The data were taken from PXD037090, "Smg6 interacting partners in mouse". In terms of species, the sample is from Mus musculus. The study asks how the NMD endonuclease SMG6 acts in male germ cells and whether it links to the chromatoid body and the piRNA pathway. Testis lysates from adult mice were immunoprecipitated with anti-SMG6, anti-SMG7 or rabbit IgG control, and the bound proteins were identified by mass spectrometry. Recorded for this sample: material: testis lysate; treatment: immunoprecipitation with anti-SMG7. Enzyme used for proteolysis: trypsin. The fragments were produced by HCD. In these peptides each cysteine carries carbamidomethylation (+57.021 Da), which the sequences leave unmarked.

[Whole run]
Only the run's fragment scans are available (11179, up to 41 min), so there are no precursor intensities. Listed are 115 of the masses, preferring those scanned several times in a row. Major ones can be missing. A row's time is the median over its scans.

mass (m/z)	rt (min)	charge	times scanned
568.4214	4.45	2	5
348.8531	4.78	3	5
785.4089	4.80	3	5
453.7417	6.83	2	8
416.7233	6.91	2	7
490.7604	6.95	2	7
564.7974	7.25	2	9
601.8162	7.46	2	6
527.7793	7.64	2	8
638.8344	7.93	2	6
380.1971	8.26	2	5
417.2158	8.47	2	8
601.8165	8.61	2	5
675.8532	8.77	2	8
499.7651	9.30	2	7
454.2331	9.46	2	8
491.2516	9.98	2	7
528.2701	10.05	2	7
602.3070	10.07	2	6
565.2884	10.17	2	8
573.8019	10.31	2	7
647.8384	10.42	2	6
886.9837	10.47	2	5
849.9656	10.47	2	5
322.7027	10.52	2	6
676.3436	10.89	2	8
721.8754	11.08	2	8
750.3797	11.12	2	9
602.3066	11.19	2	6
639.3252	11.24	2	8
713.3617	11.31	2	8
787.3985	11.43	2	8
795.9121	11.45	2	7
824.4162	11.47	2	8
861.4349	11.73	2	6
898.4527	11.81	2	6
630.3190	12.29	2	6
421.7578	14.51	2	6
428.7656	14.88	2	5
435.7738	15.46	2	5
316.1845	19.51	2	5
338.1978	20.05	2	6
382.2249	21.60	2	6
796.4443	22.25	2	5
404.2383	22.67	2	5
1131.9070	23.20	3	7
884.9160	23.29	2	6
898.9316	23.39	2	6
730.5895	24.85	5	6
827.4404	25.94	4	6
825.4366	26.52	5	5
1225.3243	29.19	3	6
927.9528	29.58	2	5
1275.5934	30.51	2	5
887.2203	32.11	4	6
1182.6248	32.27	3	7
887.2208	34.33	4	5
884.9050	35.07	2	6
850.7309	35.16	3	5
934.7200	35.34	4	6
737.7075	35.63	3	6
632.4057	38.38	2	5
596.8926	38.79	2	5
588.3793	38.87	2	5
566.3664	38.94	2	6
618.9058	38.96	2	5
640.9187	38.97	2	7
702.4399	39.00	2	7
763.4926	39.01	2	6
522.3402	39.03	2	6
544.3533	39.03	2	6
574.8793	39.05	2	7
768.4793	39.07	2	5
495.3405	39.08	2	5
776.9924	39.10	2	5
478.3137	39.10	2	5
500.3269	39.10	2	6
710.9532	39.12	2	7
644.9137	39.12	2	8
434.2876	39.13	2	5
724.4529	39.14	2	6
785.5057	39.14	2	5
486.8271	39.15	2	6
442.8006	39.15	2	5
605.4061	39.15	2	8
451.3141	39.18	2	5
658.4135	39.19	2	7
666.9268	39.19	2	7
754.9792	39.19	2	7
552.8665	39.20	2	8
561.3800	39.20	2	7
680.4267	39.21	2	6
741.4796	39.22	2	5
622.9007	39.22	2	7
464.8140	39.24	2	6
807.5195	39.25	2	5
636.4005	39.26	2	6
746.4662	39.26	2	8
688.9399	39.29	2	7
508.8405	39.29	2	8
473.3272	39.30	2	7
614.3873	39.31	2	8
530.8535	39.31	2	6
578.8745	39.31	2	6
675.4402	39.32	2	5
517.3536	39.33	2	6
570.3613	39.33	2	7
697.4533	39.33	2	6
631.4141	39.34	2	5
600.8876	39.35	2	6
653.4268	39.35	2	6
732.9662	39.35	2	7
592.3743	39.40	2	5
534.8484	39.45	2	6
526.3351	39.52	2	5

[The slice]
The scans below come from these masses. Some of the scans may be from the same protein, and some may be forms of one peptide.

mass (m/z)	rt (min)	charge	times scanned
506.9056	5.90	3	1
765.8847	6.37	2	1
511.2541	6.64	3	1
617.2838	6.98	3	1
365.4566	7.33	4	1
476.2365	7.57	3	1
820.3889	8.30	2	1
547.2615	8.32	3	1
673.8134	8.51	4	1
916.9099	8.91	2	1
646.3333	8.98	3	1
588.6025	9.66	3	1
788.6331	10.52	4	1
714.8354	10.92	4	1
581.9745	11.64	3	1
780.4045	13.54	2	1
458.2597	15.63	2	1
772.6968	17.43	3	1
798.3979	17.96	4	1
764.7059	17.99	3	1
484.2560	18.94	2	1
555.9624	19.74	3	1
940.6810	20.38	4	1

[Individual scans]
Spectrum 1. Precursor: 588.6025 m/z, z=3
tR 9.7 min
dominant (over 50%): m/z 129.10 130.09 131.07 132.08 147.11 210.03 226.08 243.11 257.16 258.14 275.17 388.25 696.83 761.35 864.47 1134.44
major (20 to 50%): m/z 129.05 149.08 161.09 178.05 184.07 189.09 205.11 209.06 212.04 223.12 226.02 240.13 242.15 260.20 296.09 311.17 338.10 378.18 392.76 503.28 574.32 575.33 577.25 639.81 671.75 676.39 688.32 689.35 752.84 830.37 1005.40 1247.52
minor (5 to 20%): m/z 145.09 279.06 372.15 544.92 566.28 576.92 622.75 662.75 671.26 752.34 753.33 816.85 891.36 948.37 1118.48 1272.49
Proposed peptide: NQENFRDGNDADIQK - confident, 99%
Source protein: RIKEN cDNA 4930407I10 gene (4930407I10Rik, D3Z5T8)
Assigned peaks: y1 at 147.11; y2 at 275.17; y3 at 388.25; y4 at 503.28; y5 at 574.32; y6 at 689.35; y11(2+) at 639.81; y12(2+) at 696.83; y13(2+) at 761.35; b2 at 243.11; b3 at 372.15; y1-18 at 129.10; y1-17 at 130.09; y2-18 at 257.16; y2-17 at 258.14; y12-17(2+) at 688.32; y13-18(2+) at 752.34; y13-17(2+) at 752.84; b2-17 at 226.08; b11-17(2+) at 622.75

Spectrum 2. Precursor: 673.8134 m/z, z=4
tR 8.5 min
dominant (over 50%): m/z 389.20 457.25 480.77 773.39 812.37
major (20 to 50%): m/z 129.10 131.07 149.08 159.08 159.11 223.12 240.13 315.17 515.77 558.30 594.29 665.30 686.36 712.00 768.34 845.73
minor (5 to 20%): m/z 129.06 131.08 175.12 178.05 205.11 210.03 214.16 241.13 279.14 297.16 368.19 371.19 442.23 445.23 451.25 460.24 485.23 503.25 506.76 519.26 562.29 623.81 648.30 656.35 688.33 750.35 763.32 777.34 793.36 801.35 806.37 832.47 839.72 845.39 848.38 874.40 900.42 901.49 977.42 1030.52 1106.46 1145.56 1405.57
Proposed peptide: ASVGEDQRQSVCETDEKSQTPGQR - confident, 99%
Source protein: RIKEN cDNA 4930407I10 gene (4930407I10Rik, D3Z5T8)
Assigned peaks: y1 at 175.12; y4 at 457.25; y5 at 558.30; y6 at 686.36; y7 at 773.39; y8 at 901.49; y8(2+) at 451.25; y9 at 1030.52; y9(2+) at 515.77; y10 at 1145.56; y11(2+) at 623.81; y12(2+) at 688.33; y13(2+) at 768.34; y18(3+) at 712.00; y19(3+) at 750.35; y20(3+) at 793.36; y21(3+) at 812.37; y22(3+) at 845.39; y23(3+) at 874.40; b2 at 159.08; b4 at 315.17; y9-18(2+) at 506.76; b3-18 at 240.13; b4-18 at 297.16; a2 at 131.08; y22(3+) M+1 at 845.73

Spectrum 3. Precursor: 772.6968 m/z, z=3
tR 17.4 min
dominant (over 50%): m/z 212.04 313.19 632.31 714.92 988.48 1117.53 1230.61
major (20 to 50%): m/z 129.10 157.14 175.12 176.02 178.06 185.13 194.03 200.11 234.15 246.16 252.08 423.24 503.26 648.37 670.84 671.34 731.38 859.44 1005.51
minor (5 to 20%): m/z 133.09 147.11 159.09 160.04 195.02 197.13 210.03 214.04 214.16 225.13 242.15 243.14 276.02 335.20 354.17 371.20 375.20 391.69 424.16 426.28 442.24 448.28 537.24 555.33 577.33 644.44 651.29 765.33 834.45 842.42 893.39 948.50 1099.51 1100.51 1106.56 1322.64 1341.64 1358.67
Proposed peptide: GNDHINNQTSETGNWAELTSK - probable, 90%
Source protein: RIKEN cDNA 4930407I10 gene (4930407I10Rik, D3Z5T8)
Assigned peaks: y1 at 147.11; y2 at 234.15; y3 at 335.20; y4 at 448.28; y5 at 577.33; y6 at 648.37; y7 at 834.45; y8 at 948.50; y9 at 1005.51; y9(2+) at 503.26; y10 at 1106.56; y12 at 1322.64; b4 at 424.16; b5 at 537.24; b6 at 651.29; b7 at 765.33; b8 at 893.39; y1-18 at 129.10; y3-18(2+) at 159.09; y9-17 at 988.48
Probable co-eluting peptide: IAQLEEQVEQEAR (2+, m/z 771.90): y1 at 175.12; b2 at 185.13; y2 at 246.16; b3 at 313.19; y3 at 375.20; b4 at 426.28; y5 at 632.31; y6 at 731.38; y7 at 859.44; y9 at 1117.53; y10 at 1230.61; y11 at 1358.67

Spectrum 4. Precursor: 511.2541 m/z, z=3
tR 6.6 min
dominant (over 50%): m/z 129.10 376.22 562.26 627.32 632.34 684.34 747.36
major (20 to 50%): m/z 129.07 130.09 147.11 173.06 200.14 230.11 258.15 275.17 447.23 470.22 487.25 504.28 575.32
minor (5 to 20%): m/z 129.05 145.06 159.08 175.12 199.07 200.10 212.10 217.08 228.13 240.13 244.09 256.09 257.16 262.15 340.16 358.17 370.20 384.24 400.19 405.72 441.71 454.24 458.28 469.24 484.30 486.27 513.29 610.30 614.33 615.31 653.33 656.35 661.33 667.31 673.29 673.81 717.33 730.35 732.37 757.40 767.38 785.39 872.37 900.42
Proposed peptide: NLRGAN[+0.9840]GTDGAQTQK - likely, 80%
Source protein: RIKEN cDNA 4930407I10 gene (4930407I10Rik, D3Z5T8), if the peptide is right
Assigned peaks: y1 at 147.11; y2 at 275.17; y3 at 376.22; y4 at 504.28; y5 at 575.32; y6 at 632.34; y7 at 747.36; b2 at 228.13; b3 at 384.24; b6 at 627.32; b7 at 684.34; b8 at 785.39; b9 at 900.42; y1-18 at 129.10; y1-17 at 130.09; y2-18 at 257.16; y2-17 at 258.15; y4-18 at 486.27; y4-17 at 487.25; y6-18 at 614.33; y6-17 at 615.31; b6-17 at 610.30; b7-17 at 667.31; b8-18 at 767.38; b9-18(2+) at 441.71; b10-18(2+) at 470.22; a2 at 200.14; a7 at 656.35; a8 at 757.40; GA internal at 129.07; N[+0.9840]G-28 internal at 145.06; GT internal at 159.08; N[+0.9840]G internal at 173.06; TD-18 internal at 199.07; AQ internal at 200.10; QT-18 internal at 212.10; TD internal at 217.08; QT internal at 230.11; GAN[+0.9840] internal at 244.09; QTQ-18 internal at 340.16; QTQ internal at 358.17; RGAN[+0.9840] internal at 400.19

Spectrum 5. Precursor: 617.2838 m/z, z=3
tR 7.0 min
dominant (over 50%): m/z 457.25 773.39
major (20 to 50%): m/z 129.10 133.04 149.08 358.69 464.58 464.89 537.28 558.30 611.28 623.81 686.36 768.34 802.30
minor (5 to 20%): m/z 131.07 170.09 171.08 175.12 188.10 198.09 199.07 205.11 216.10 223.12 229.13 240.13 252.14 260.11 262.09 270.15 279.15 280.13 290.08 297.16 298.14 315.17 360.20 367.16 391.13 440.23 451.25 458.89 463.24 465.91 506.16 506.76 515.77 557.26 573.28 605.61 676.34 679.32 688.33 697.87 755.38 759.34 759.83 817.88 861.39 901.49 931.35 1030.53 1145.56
Compared with scan 2, this peptide measures about 842.39 Da lighter. Shared peaks include that scan's y8, y8(2+), y9, y9(2+), y10, y11(2+), y12(2+) and y13(2+).
Proposed peptide: QSVCETDEKSQTPGQR - confident, 99%
Source protein: RIKEN cDNA 4930407I10 gene (4930407I10Rik, D3Z5T8)
Assigned peaks: y1 at 175.12; y3 at 360.20; y4 at 457.25; y4(2+) at 229.13; y5 at 558.30; y6 at 686.36; y7 at 773.39; y8 at 901.49; y8(2+) at 451.25; y9 at 1030.53; y9(2+) at 515.77; y10 at 1145.56; y10(2+) at 573.28; y11(2+) at 623.81; y12(2+) at 688.33; y13(2+) at 768.34; y14(2+) at 817.88; y15(2+) at 861.39; b2 at 216.10; b3 at 315.17; y4-17 at 440.23; y7-18 at 755.38; y9-18(2+) at 506.76; y12-18(2+) at 679.32; y13-18(2+) at 759.34; y13-17(2+) at 759.83; b2-18 at 198.09; b2-17 at 199.07; b3-18 at 297.16; b3-17 at 298.14; b7-18 at 802.30; b8-18 at 931.35; a2 at 188.10; prec-18(3+) at 611.28; VC internal at 260.11; CE-28 internal at 262.09; CE internal at 290.08; CET internal at 391.13; CETD internal at 506.16; immonium C(cam) at 133.04

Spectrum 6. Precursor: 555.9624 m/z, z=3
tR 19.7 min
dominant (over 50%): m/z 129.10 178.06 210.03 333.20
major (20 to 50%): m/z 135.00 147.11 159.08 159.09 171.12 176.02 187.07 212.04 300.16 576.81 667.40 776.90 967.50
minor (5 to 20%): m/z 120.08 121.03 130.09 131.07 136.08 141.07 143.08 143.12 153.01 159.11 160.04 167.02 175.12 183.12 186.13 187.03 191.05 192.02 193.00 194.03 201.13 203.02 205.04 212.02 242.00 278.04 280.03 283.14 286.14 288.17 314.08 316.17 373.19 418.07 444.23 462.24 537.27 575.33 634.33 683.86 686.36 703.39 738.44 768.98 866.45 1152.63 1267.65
Proposed peptide: LGEVDGKTYQLEWK - probable, 90%
Source protein: RIKEN cDNA 4930407I10 gene (4930407I10Rik, D3Z5T8)
Assigned peaks: y1 at 147.11; y2 at 333.20; y3 at 462.24; y4 at 575.33; y5 at 703.39; y6 at 866.45; y7 at 967.50; y9 at 1152.63; y9(2+) at 576.81; y10 at 1267.65; y10(2+) at 634.33; y11(2+) at 683.86; y13(2+) at 776.90; b2 at 171.12; b3 at 300.16; y1-18 at 129.10; y1-17 at 130.09; y2-17 at 316.17; y3-18 at 444.23; y5-17 at 686.36; b10-18(2+) at 537.27; a2 at 143.12; GEV internal at 286.14; immonium Y at 136.08; immonium W at 159.09

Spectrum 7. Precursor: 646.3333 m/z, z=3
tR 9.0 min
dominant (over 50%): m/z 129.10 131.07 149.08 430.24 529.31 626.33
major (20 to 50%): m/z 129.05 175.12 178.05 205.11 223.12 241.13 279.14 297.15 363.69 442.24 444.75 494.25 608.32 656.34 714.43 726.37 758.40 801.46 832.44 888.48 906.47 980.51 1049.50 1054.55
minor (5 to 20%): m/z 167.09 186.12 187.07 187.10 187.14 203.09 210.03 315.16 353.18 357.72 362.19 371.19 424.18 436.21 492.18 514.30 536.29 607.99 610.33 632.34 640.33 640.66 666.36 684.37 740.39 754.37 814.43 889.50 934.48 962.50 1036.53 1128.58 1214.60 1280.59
Proposed peptide: DAVRPSPPNDSSGKVGPTR - confident, 99%
Source protein: RIKEN cDNA 4930407I10 gene (4930407I10Rik, D3Z5T8)
Assigned peaks: y1 at 175.12; y4 at 430.24; y5 at 529.31; y7 at 714.43; y7(2+) at 357.72; y8 at 801.46; y9(2+) at 444.75; y12 at 1214.60; y13(2+) at 656.34; y18(3+) at 607.99; b2 at 187.07; b4 at 442.24; b6 at 626.33; b7(2+) at 362.19; b9 at 934.48; b10 at 1049.50; b13 at 1280.59; b15(2+) at 754.37; b6-18 at 608.32; a9 at 906.47; prec-18(3+) at 640.33; prec-17(3+) at 640.66; PPND internal at 424.18

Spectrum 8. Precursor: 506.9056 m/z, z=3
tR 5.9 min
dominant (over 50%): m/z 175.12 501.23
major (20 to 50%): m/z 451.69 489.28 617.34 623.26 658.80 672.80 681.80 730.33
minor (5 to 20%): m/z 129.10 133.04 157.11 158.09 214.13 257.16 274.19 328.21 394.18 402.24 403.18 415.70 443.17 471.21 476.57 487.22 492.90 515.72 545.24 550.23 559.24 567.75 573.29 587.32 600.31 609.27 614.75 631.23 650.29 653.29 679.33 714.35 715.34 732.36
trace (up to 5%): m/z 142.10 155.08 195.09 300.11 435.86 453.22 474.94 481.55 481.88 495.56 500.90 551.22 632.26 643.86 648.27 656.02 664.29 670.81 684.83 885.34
Proposed peptide: RGPCCRDQSQVR - confident, 99%
Source protein: RIKEN cDNA 4930407I10 gene (4930407I10Rik, D3Z5T8)
Assigned peaks: y1 at 175.12; y2 at 274.19; y3 at 402.24; y4 at 489.28; y5 at 617.34; y6 at 732.36; y10(2+) at 653.29; y10(3+) at 435.86; y11(2+) at 681.80; b2 at 214.13; b4 at 471.21; b6(2+) at 394.18; b7(2+) at 451.69; b8(2+) at 515.72; b9(2+) at 559.24; b10(2+) at 623.26; b11(2+) at 672.80; y1-18 at 157.11; y1-17 at 158.09; y2-17 at 257.16; y5-17 at 600.31; y6-18 at 714.35; y6-17 at 715.34; b7-17 at 885.34; b7-17(2+) at 443.17; b9-18(2+) at 550.23; b10-17(2+) at 614.75; b11-17(2+) at 664.29; prec-18(3+) at 500.90; prec-17(3+) at 501.23; GP internal at 155.08; RDQS internal at 487.22; immonium C(cam) at 133.04

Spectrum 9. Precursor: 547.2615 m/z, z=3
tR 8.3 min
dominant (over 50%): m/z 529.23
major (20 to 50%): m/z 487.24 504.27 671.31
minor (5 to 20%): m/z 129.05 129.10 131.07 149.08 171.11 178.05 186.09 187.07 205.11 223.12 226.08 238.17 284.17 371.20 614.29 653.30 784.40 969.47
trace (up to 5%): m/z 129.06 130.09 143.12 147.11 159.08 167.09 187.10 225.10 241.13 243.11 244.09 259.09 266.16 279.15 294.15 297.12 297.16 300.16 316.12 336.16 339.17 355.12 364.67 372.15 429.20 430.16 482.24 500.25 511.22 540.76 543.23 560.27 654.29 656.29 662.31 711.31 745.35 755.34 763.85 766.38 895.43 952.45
Proposed peptide: LGEENQGQLGNESHK - confident, 99%
Source protein: RIKEN cDNA 4930407I10 gene (4930407I10Rik, D3Z5T8)
Assigned peaks: y1 at 147.11; y2 at 284.17; y3 at 371.20; y4 at 500.25; y5 at 614.29; y6(2+) at 336.16; y7 at 784.40; y14(2+) at 763.85; b2 at 171.11; b3 at 300.16; b4 at 429.20; y1-18 at 129.10; y1-17 at 130.09; y2-18 at 266.16; y4-18 at 482.24; y6-17 at 654.29; y7-18 at 766.38; y8-17 at 895.43; y10-17(2+) at 540.76; y12-17(2+) at 662.31; y14-17(2+) at 755.34; a2 at 143.12; GEE internal at 316.12; ENQ internal at 372.15; GEEN internal at 430.16

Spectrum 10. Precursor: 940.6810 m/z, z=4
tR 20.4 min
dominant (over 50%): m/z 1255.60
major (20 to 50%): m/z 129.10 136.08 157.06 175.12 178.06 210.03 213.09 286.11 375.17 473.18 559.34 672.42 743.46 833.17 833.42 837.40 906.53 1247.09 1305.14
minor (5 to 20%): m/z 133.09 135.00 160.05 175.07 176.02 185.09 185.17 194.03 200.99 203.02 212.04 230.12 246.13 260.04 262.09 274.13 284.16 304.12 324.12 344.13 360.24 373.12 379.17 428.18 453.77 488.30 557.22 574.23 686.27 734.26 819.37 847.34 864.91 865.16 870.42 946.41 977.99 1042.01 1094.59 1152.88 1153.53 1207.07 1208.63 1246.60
Proposed peptide: SSEPDMETCIVPSQDEEKTEEENGMYALAQGKR isolated at M+1 - probable, 90%
Source protein: RIKEN cDNA 4930407I10 gene (4930407I10Rik, D3Z5T8)
Assigned peaks: y1 at 175.12; y3 at 360.24; y4 at 488.30; y5 at 559.34; y6 at 672.42; y7 at 743.46; y8 at 906.53; y8(2+) at 453.77; y10 at 1094.59; y11 at 1208.63; y18(2+) at 1042.01; y21(2+) at 1207.07; y22(2+) at 1255.60; y22(3+) at 837.40; y23(2+) at 1305.14; y23(3+) at 870.42; b2 at 175.07; b3 at 304.12; y22-17(2+) at 1247.09; b2-18 at 157.06; b3-18 at 286.11; VPS internal at 284.16; PDM internal at 344.13; TCI internal at 375.17; PSQD internal at 428.18; EPDM internal at 473.18; PDMET internal at 574.23; PSQDEE internal at 686.27; PDMETC internal at 734.26; immonium Y at 136.08

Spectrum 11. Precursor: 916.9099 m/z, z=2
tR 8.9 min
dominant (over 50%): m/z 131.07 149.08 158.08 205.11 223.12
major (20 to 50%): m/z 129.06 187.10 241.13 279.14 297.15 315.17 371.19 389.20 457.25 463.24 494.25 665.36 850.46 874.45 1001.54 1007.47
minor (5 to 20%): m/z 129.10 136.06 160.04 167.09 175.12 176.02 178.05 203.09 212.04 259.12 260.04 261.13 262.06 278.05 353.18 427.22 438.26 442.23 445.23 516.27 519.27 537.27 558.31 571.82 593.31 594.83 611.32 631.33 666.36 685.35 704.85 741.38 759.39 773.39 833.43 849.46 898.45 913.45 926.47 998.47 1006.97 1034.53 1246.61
Relative to scan 5, the neutral mass is about 17.02 Da lighter. The peaks in common include scan 5's y1, y4, y5 and y7.
Proposed peptide: [-17.0265]-QSVCETDEKSQTPGQR - probable, 90%
Source protein: RIKEN cDNA 4930407I10 gene (4930407I10Rik, D3Z5T8)
Assigned peaks: y1 at 175.12; y4 at 457.25; y5 at 558.31; y7 at 773.39; y11 at 1246.61

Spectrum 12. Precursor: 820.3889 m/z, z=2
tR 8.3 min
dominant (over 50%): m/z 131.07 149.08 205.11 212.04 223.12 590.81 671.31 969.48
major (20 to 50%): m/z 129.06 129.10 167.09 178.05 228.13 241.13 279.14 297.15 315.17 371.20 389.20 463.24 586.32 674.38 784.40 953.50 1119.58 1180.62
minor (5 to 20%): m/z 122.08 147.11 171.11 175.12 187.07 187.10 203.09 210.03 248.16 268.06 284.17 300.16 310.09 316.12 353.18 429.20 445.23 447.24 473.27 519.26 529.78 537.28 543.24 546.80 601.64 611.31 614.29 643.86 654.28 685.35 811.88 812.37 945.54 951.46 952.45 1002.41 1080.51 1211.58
Same neutral mass as scan 9, at another charge and at about the same time. Recurring here: scan 9's b2, b3, b4, y1, y2, y5 and y7.
Proposed peptide: LGEENQGQLGNESHK - confident, 99%
Source protein: RIKEN cDNA 4930407I10 gene (4930407I10Rik, D3Z5T8)
Assigned peaks: y1 at 147.11; y2 at 284.17; y5 at 614.29; y7 at 784.40; y11 at 1211.58; b2 at 171.11; b3 at 300.16; b4 at 429.20; b5 at 543.24; b6 at 671.31; b9 at 969.48; y1-18 at 129.10; y10-17 at 1080.51; b6-17 at 654.28; b9-18 at 951.46; b9-17 at 952.45; prec-17(2+) at 811.88; GEE internal at 316.12

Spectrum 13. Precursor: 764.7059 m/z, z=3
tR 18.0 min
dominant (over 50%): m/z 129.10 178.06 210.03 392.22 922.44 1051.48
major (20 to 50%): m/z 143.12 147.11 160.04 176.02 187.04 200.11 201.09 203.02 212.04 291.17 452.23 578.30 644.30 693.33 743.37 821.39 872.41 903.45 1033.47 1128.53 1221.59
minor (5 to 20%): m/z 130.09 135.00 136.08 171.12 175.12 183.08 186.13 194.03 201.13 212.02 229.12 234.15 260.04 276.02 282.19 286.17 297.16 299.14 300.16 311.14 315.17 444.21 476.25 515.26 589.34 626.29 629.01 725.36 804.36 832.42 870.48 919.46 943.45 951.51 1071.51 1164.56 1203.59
Proposed peptide: GKEEAEVEAQGLETQDWTGSK - probable, 90%
Source protein: RIKEN cDNA 4930407I10 gene (4930407I10Rik, D3Z5T8)
Assigned peaks: y1 at 147.11; y2 at 234.15; y3 at 291.17; y4 at 392.22; y5 at 578.30; y6 at 693.33; y7 at 821.39; y8 at 922.44; y9 at 1051.48; y10 at 1164.56; y11 at 1221.59; b2 at 186.13; b3 at 315.17; b4 at 444.21; b5 at 515.26; b6 at 644.30; b7 at 743.37; b8 at 872.41; b9 at 943.45; b10 at 1071.51; b11 at 1128.53; y1-18 at 129.10; y1-17 at 130.09; y7-17 at 804.36; y9-18 at 1033.47; b3-18 at 297.16; b6-18 at 626.29; b7-18 at 725.36; GL-28 internal at 143.12; GL internal at 171.12; EA-18 internal at 183.08; AQ internal at 200.11; EA internal at 201.09; EV-28 internal at 201.13; EV internal at 229.12; AEV internal at 300.16

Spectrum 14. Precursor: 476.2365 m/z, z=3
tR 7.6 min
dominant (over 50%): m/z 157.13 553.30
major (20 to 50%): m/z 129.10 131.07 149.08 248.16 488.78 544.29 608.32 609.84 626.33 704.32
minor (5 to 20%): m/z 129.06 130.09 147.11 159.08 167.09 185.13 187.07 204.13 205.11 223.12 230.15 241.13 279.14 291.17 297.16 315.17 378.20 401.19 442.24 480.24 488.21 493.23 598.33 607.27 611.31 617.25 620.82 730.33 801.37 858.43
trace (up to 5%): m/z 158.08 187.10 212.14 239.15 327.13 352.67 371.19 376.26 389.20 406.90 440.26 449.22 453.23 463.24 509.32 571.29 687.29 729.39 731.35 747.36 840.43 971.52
Compared with scan 7, the neutral mass is about 510.29 Da lighter. Recurring here: that scan's b2, b4 and b6. Shifted by that mass, divided by the ion's charge: scan 7's y7 to 204.13 (y2 here), y8 to 291.17 (y3 here), y12 to 704.32 (y7 here), y13(2+) to 401.19 (y8(2+) here).
Proposed peptide: DAVRPSPPNDSSGK - confident, 99%
Source protein: RIKEN cDNA 4930407I10 gene (4930407I10Rik, D3Z5T8)
Assigned peaks: y1 at 147.11; y2 at 204.13; y3 at 291.17; y4 at 378.20; y5 at 493.23; y6 at 607.27; y7 at 704.32; y7(2+) at 352.67; y8 at 801.37; y8(2+) at 401.19; y11(2+) at 571.29; y12(2+) at 620.82; b2 at 187.07; b4 at 442.24; b6 at 626.33; y1-18 at 129.10; y1-17 at 130.09; y7-17 at 687.29; b6-18 at 608.32; a2 at 159.08; a6 at 598.33; PND internal at 327.13; VRPS internal at 440.26

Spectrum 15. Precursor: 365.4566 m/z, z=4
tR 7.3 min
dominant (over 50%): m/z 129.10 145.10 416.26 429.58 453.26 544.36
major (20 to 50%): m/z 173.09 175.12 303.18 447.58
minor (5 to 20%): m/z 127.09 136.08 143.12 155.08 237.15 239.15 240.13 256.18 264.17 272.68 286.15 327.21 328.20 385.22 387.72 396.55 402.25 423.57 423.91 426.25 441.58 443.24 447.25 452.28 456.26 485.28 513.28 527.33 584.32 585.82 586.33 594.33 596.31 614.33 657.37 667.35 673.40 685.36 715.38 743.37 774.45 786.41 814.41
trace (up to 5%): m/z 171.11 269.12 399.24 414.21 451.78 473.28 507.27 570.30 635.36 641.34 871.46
Proposed peptide: TAVREQTEKLQR - confident, 99%
Source protein: RIKEN cDNA 4930407I10 gene (4930407I10Rik, D3Z5T8)
Assigned peaks: y1 at 175.12; y2 at 303.18; y3 at 416.26; y4 at 544.36; y4(2+) at 272.68; y5 at 673.40; y6 at 774.45; y6(2+) at 387.72; y9(2+) at 594.33; y9(3+) at 396.55; y10(3+) at 429.58; y11(3+) at 453.26; b2 at 173.09; b6 at 685.36; b7 at 786.41; y2-17 at 286.15; y3-17 at 399.24; y4-17 at 527.33; y4-17(2+) at 264.17; y5-18(2+) at 328.20; y7-17(2+) at 443.24; y8-18(2+) at 507.27; y9-17(2+) at 585.82; y10-17(2+) at 635.36; b2-18 at 155.08; b6-18 at 667.35; b10-17(2+) at 570.30; a2 at 145.10; AV-28 internal at 143.12; AV internal at 171.11; VR internal at 256.18; AVR internal at 327.21; VRE internal at 385.22; REQ internal at 414.21; AVRE internal at 456.26; VREQ internal at 513.28

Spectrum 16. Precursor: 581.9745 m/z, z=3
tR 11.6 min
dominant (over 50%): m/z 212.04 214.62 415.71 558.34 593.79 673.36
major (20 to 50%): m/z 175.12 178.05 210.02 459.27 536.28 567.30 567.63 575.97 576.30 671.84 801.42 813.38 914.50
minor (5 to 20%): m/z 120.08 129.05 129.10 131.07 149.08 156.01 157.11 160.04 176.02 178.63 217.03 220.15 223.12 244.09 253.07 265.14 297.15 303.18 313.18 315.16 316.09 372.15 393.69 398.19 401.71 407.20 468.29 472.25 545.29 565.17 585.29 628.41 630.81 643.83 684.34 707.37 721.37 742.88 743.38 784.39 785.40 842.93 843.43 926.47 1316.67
Proposed peptide: RRDTATEIQDVGVQR - confident, 99%
Source protein: RIKEN cDNA 4930407I10 gene (4930407I10Rik, D3Z5T8)
Assigned peaks: y1 at 175.12; y2 at 303.18; y4 at 459.27; y5 at 558.34; y6 at 673.36; y7 at 801.42; y8 at 914.50; y12 at 1316.67; b2(2+) at 157.11; b3(2+) at 214.62; b4(2+) at 265.14; b7(2+) at 415.71; b8(2+) at 472.25; b9(2+) at 536.28; b10(2+) at 593.79; b12(2+) at 671.84; b13(2+) at 721.37; b14(2+) at 785.40; y7-17 at 784.39; b6-17 at 684.34; b7-17 at 813.38; b7-17(2+) at 407.20; b8-17 at 926.47; prec-18(3+) at 575.97; prec-17(3+) at 576.30; QD internal at 244.09

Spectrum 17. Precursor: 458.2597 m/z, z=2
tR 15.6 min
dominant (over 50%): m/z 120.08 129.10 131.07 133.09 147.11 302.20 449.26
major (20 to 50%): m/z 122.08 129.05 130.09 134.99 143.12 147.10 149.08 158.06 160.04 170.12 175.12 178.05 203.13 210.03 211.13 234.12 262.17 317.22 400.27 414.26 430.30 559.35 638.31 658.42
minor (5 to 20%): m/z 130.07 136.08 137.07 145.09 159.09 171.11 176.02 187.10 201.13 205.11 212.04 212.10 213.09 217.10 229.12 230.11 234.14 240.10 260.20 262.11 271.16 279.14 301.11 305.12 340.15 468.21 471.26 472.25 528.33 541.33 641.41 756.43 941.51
Proposed peptide: QEVELGLK - confident, 99%
Source protein: RIKEN cDNA 4930407I10 gene (4930407I10Rik, D3Z5T8)
Assigned peaks: y1 at 147.11; y2 at 260.20; y3 at 317.22; y4 at 430.30; y5 at 559.35; y6 at 658.42; y1-18 at 129.10; y1-17 at 130.09; y5-18 at 541.33; b2-18 at 240.10; b3-17 at 340.15; b4-18 at 468.21; b6-18 at 638.31; a2 at 230.11; prec-18(2+) at 449.26

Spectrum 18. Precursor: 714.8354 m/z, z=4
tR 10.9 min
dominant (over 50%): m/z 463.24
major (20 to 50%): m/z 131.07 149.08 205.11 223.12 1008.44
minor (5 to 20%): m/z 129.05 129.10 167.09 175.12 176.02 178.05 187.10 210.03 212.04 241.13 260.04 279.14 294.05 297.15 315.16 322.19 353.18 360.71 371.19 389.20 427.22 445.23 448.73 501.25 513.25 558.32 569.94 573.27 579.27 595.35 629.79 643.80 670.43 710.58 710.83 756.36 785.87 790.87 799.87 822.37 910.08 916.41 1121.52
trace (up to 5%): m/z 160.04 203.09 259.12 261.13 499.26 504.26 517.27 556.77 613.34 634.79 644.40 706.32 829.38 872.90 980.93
Proposed peptide: KAQREPGEESSSPQSHIGENQEEFR - confident, 99%
Source protein: RIKEN cDNA 4930407I10 gene (4930407I10Rik, D3Z5T8)
Assigned peaks: y1 at 175.12; y2 at 322.19; y6 at 822.37; y8 at 1008.44; y9 at 1121.52; y10(2+) at 629.79; y13(2+) at 785.87; y14(2+) at 829.38; y15(2+) at 872.90; y16(2+) at 916.41; y17(2+) at 980.93; y24(3+) at 910.08; b5 at 613.34; b8(2+) at 448.73; b9(2+) at 513.25; b10(2+) at 556.77; b12(2+) at 643.80; b14(2+) at 756.36; b15(2+) at 799.87; b16(3+) at 579.27; b12-18(2+) at 634.79; b15-18(2+) at 790.87; prec-17(4+) at 710.58; prec-17(4+) M+1 at 710.83

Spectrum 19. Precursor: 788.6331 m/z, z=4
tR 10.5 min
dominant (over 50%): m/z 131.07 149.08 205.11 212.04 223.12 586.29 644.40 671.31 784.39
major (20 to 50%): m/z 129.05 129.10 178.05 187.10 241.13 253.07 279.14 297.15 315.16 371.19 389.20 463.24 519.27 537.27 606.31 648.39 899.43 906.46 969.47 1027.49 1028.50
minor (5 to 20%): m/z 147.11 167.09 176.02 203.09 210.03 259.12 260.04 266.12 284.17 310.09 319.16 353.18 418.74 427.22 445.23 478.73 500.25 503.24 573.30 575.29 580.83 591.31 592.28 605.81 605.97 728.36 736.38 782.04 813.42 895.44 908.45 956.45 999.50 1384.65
Against scan 9, this peptide measures about 1511.74 Da heavier. Shared peaks include that scan's y1, y2 and y4.
Proposed peptide: NLRGANGTDGAQTQKLGEENQGQLGNESHK - probable, 90%
Source protein: RIKEN cDNA 4930407I10 gene (4930407I10Rik, D3Z5T8)
Assigned peaks: y1 at 147.11; y2 at 284.17; y4 at 500.25; y6 at 671.31; y9 at 969.47; b9 at 899.43; b10 at 956.45; b10(2+) at 478.73; b11 at 1027.49; b14 at 1384.65; b16(2+) at 813.42; b18(2+) at 906.46; b21(3+) at 728.36; y1-18 at 129.10; a11 at 999.50

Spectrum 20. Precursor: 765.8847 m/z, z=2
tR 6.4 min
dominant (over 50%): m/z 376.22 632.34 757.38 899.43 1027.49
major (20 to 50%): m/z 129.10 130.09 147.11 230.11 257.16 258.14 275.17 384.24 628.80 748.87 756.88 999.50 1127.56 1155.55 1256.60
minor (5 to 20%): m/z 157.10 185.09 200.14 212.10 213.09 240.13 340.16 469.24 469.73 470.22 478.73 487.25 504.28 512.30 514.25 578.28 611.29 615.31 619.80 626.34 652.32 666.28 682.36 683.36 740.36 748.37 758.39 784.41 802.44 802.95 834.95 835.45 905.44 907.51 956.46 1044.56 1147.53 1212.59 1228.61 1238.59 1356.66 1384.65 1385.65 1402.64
Relative to scan 19, the neutral mass is about 1620.75 Da lighter. The peaks in common include that scan's b9, b10, b10(2+), b11, b14 and y1.
Proposed peptide: NLRGANGTDGAQTQK - confident, 99%
Source protein: RIKEN cDNA 4930407I10 gene (4930407I10Rik, D3Z5T8)
Assigned peaks: y1 at 147.11; y2 at 275.17; y3 at 376.22; y4 at 504.28; y6 at 632.34; y9 at 905.44; y12 at 1147.53; y13(2+) at 652.32; b3 at 384.24; b5 at 512.30; b6 at 626.34; b7 at 683.36; b8 at 784.41; b9 at 899.43; b10 at 956.46; b10(2+) at 478.73; b11 at 1027.49; b11(2+) at 514.25; b12 at 1155.55; b12(2+) at 578.28; b13 at 1256.60; b13(2+) at 628.80; b14 at 1384.65; y1-18 at 129.10; y1-17 at 130.09; y2-18 at 257.16; y2-17 at 258.14; y4-17 at 487.25; y6-17 at 615.31; b10-18(2+) at 469.73; b10-17(2+) at 470.22; b13-18 at 1238.59; b13-18(2+) at 619.80; a2 at 200.14; a11 at 999.50; a12 at 1127.56; a13 at 1228.61; a14 at 1356.66; prec-18(2+) at 756.88; prec-17(2+) at 757.38; QT-18 internal at 212.10; QT internal at 230.11; b14 M+1 at 1385.65

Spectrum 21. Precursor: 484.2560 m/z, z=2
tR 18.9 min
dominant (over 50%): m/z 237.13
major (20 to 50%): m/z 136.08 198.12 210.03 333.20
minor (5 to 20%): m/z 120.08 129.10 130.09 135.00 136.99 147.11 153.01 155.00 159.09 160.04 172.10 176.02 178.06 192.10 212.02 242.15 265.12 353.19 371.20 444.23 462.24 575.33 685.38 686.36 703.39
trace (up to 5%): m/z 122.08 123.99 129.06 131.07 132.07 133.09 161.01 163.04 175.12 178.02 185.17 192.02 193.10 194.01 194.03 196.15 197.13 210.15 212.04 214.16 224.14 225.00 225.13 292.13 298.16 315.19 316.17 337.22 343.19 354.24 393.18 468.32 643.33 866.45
Against scan 6, this peptide measures about 698.37 Da lighter. Recurring here: scan 6's y1, y2, y3, y4, y5 and y6.
Proposed peptide: TYQLEWK - probable, 90%
Source protein: RIKEN cDNA 4930407I10 gene (4930407I10Rik, D3Z5T8)
Assigned peaks: y1 at 147.11; y2 at 333.20; y3 at 462.24; y4 at 575.33; y5 at 703.39; y6 at 866.45; b2 at 265.12; b3 at 393.18; y1-18 at 129.10; y1-17 at 130.09; y2-18 at 315.19; y2-17 at 316.17; y3-18 at 444.23; y5-18 at 685.38; y5-17 at 686.36; y5-18(2+) at 343.19; a2 at 237.13; QL-28 internal at 214.16; QL internal at 242.15; YQ internal at 292.13; QLE-18 internal at 353.19; QLE internal at 371.20; immonium Y at 136.08; immonium W at 159.09

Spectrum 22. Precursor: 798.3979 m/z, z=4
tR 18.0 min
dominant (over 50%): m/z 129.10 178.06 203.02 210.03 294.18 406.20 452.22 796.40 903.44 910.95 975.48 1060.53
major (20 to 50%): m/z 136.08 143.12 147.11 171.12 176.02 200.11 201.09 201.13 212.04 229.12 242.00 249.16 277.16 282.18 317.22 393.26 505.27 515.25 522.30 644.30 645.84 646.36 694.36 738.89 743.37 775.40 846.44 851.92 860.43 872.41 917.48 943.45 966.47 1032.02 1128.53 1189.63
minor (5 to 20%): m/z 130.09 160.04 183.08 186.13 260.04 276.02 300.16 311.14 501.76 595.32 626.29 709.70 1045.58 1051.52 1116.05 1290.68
Compared with scan 13, the neutral mass is about 898.47 Da heavier. The peaks in common include scan 13's b2, b5, b6, b7, b8, b9, b11 and y1. Shifted by that mass: scan 13's y3 to 1189.63 (y12 here), y4 to 1290.68 (y13 here).
Proposed peptide: GKEEAEVEAQGLETQDWTGSKAAENSQGLK - probable, 90%
Source protein: RIKEN cDNA 4930407I10 gene (4930407I10Rik, D3Z5T8)
Assigned peaks: y1 at 147.11; y3 at 317.22; y6 at 646.36; y7 at 775.40; y8 at 846.44; y9 at 917.48; y10 at 1045.58; y12 at 1189.63; y12(2+) at 595.32; y13 at 1290.68; y13(2+) at 645.84; y14(2+) at 738.89; y15(2+) at 796.40; y16(2+) at 860.43; y17(2+) at 910.95; y18(2+) at 975.48; y19(2+) at 1032.02; y20(2+) at 1060.53; b2 at 186.13; b5 at 515.25; b6 at 644.30; b7 at 743.37; b8 at 872.41; b9 at 943.45; b11 at 1128.53; y1-18 at 129.10; y1-17 at 130.09; y16-17(2+) at 851.92; y18-18(2+) at 966.47; y20-18(2+) at 1051.52; y21-17(2+) at 1116.05; b6-18 at 626.29; GL-28 internal at 143.12; GL internal at 171.12; EA-18 internal at 183.08; AQ internal at 200.11; EA internal at 201.09; EV-28 internal at 201.13; EV internal at 229.12; AEV internal at 300.16

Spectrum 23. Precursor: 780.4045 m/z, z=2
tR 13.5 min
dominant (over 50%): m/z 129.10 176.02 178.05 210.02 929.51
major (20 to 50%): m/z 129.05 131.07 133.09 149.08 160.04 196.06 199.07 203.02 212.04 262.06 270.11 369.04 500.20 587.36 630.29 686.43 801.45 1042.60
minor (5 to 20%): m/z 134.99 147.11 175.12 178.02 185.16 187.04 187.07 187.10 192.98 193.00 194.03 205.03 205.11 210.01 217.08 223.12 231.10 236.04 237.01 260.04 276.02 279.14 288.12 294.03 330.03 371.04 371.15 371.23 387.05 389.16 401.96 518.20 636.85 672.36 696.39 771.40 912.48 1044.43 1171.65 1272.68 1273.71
Proposed peptide: DTATEIQDVGVQRK - confident, 99%
Source protein: RIKEN cDNA 4930407I10 gene (4930407I10Rik, D3Z5T8)
Assigned peaks: y1 at 147.11; y5 at 587.36; y6 at 686.43; y7 at 801.45; y8 at 929.51; y9 at 1042.60; y10 at 1171.65; y11 at 1272.68; y11(2+) at 636.85; y12(2+) at 672.36; b2 at 217.08; b3 at 288.12; b4 at 389.16; b5 at 518.20; y1-18 at 129.10; y8-17 at 912.48; b2-18 at 199.07; b3-18 at 270.11; b4-18 at 371.15; b5-18 at 500.20; prec-18(2+) at 771.40

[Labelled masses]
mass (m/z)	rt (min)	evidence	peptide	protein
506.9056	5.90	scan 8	RGPCCRDQSQVR	RIKEN cDNA 4930407I10 gene (D3Z5T8)
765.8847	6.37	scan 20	NLRGANGTDGAQTQK	RIKEN cDNA 4930407I10 gene (D3Z5T8)
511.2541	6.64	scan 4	NLRGAN[+0.9840]GTDGAQTQK (uncertain)	RIKEN cDNA 4930407I10 gene (D3Z5T8), if the peptide is right
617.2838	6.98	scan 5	QSVCETDEKSQTPGQR	RIKEN cDNA 4930407I10 gene (D3Z5T8)
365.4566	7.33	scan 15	TAVREQTEKLQR	RIKEN cDNA 4930407I10 gene (D3Z5T8)
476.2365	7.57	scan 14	DAVRPSPPNDSSGK	RIKEN cDNA 4930407I10 gene (D3Z5T8)
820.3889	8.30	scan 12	LGEENQGQLGNESHK	RIKEN cDNA 4930407I10 gene (D3Z5T8)
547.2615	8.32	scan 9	LGEENQGQLGNESHK	RIKEN cDNA 4930407I10 gene (D3Z5T8)
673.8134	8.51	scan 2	ASVGEDQRQSVCETDEKSQTPGQR	RIKEN cDNA 4930407I10 gene (D3Z5T8)
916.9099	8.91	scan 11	[-17.0265]-QSVCETDEKSQTPGQR	RIKEN cDNA 4930407I10 gene (D3Z5T8)
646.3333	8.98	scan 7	DAVRPSPPNDSSGKVGPTR	RIKEN cDNA 4930407I10 gene (D3Z5T8)
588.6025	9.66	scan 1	NQENFRDGNDADIQK	RIKEN cDNA 4930407I10 gene (D3Z5T8)
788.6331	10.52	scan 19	NLRGANGTDGAQTQKLGEENQGQLGNESHK	RIKEN cDNA 4930407I10 gene (D3Z5T8)
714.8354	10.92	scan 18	KAQREPGEESSSPQSHIGENQEEFR	RIKEN cDNA 4930407I10 gene (D3Z5T8)
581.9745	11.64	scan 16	RRDTATEIQDVGVQR	RIKEN cDNA 4930407I10 gene (D3Z5T8)
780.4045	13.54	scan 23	DTATEIQDVGVQRK	RIKEN cDNA 4930407I10 gene (D3Z5T8)
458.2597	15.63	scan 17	QEVELGLK	RIKEN cDNA 4930407I10 gene (D3Z5T8)
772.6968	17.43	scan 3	GNDHINNQTSETGNWAELTSK	RIKEN cDNA 4930407I10 gene (D3Z5T8)
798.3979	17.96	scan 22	GKEEAEVEAQGLETQDWTGSKAAENSQGLK	RIKEN cDNA 4930407I10 gene (D3Z5T8)
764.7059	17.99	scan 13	GKEEAEVEAQGLETQDWTGSK	RIKEN cDNA 4930407I10 gene (D3Z5T8)
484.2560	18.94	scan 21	TYQLEWK	RIKEN cDNA 4930407I10 gene (D3Z5T8)
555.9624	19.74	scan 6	LGEVDGKTYQLEWK	RIKEN cDNA 4930407I10 gene (D3Z5T8)
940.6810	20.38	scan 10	SSEPDMETCIVPSQDEEKTEEENGMYALAQGKR isolated at M+1	RIKEN cDNA 4930407I10 gene (D3Z5T8)

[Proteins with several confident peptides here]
- Scans 1, 2, 3, 5, 6, 7, 8, 9, 10, 11, 12, 13, 14, 15, 16, 17, 18, 19, 20, 21, 22 and 23: 20 peptides of RIKEN cDNA 4930407I10 gene (4930407I10Rik, D3Z5T8). These scans cover residues 347-383, 416-445, 547-554, 584-595, 631-693, 708-728, 882-910, 929-952, 957-972 and 996-1014 of its 1512 residues. Scan 4 may belong here too.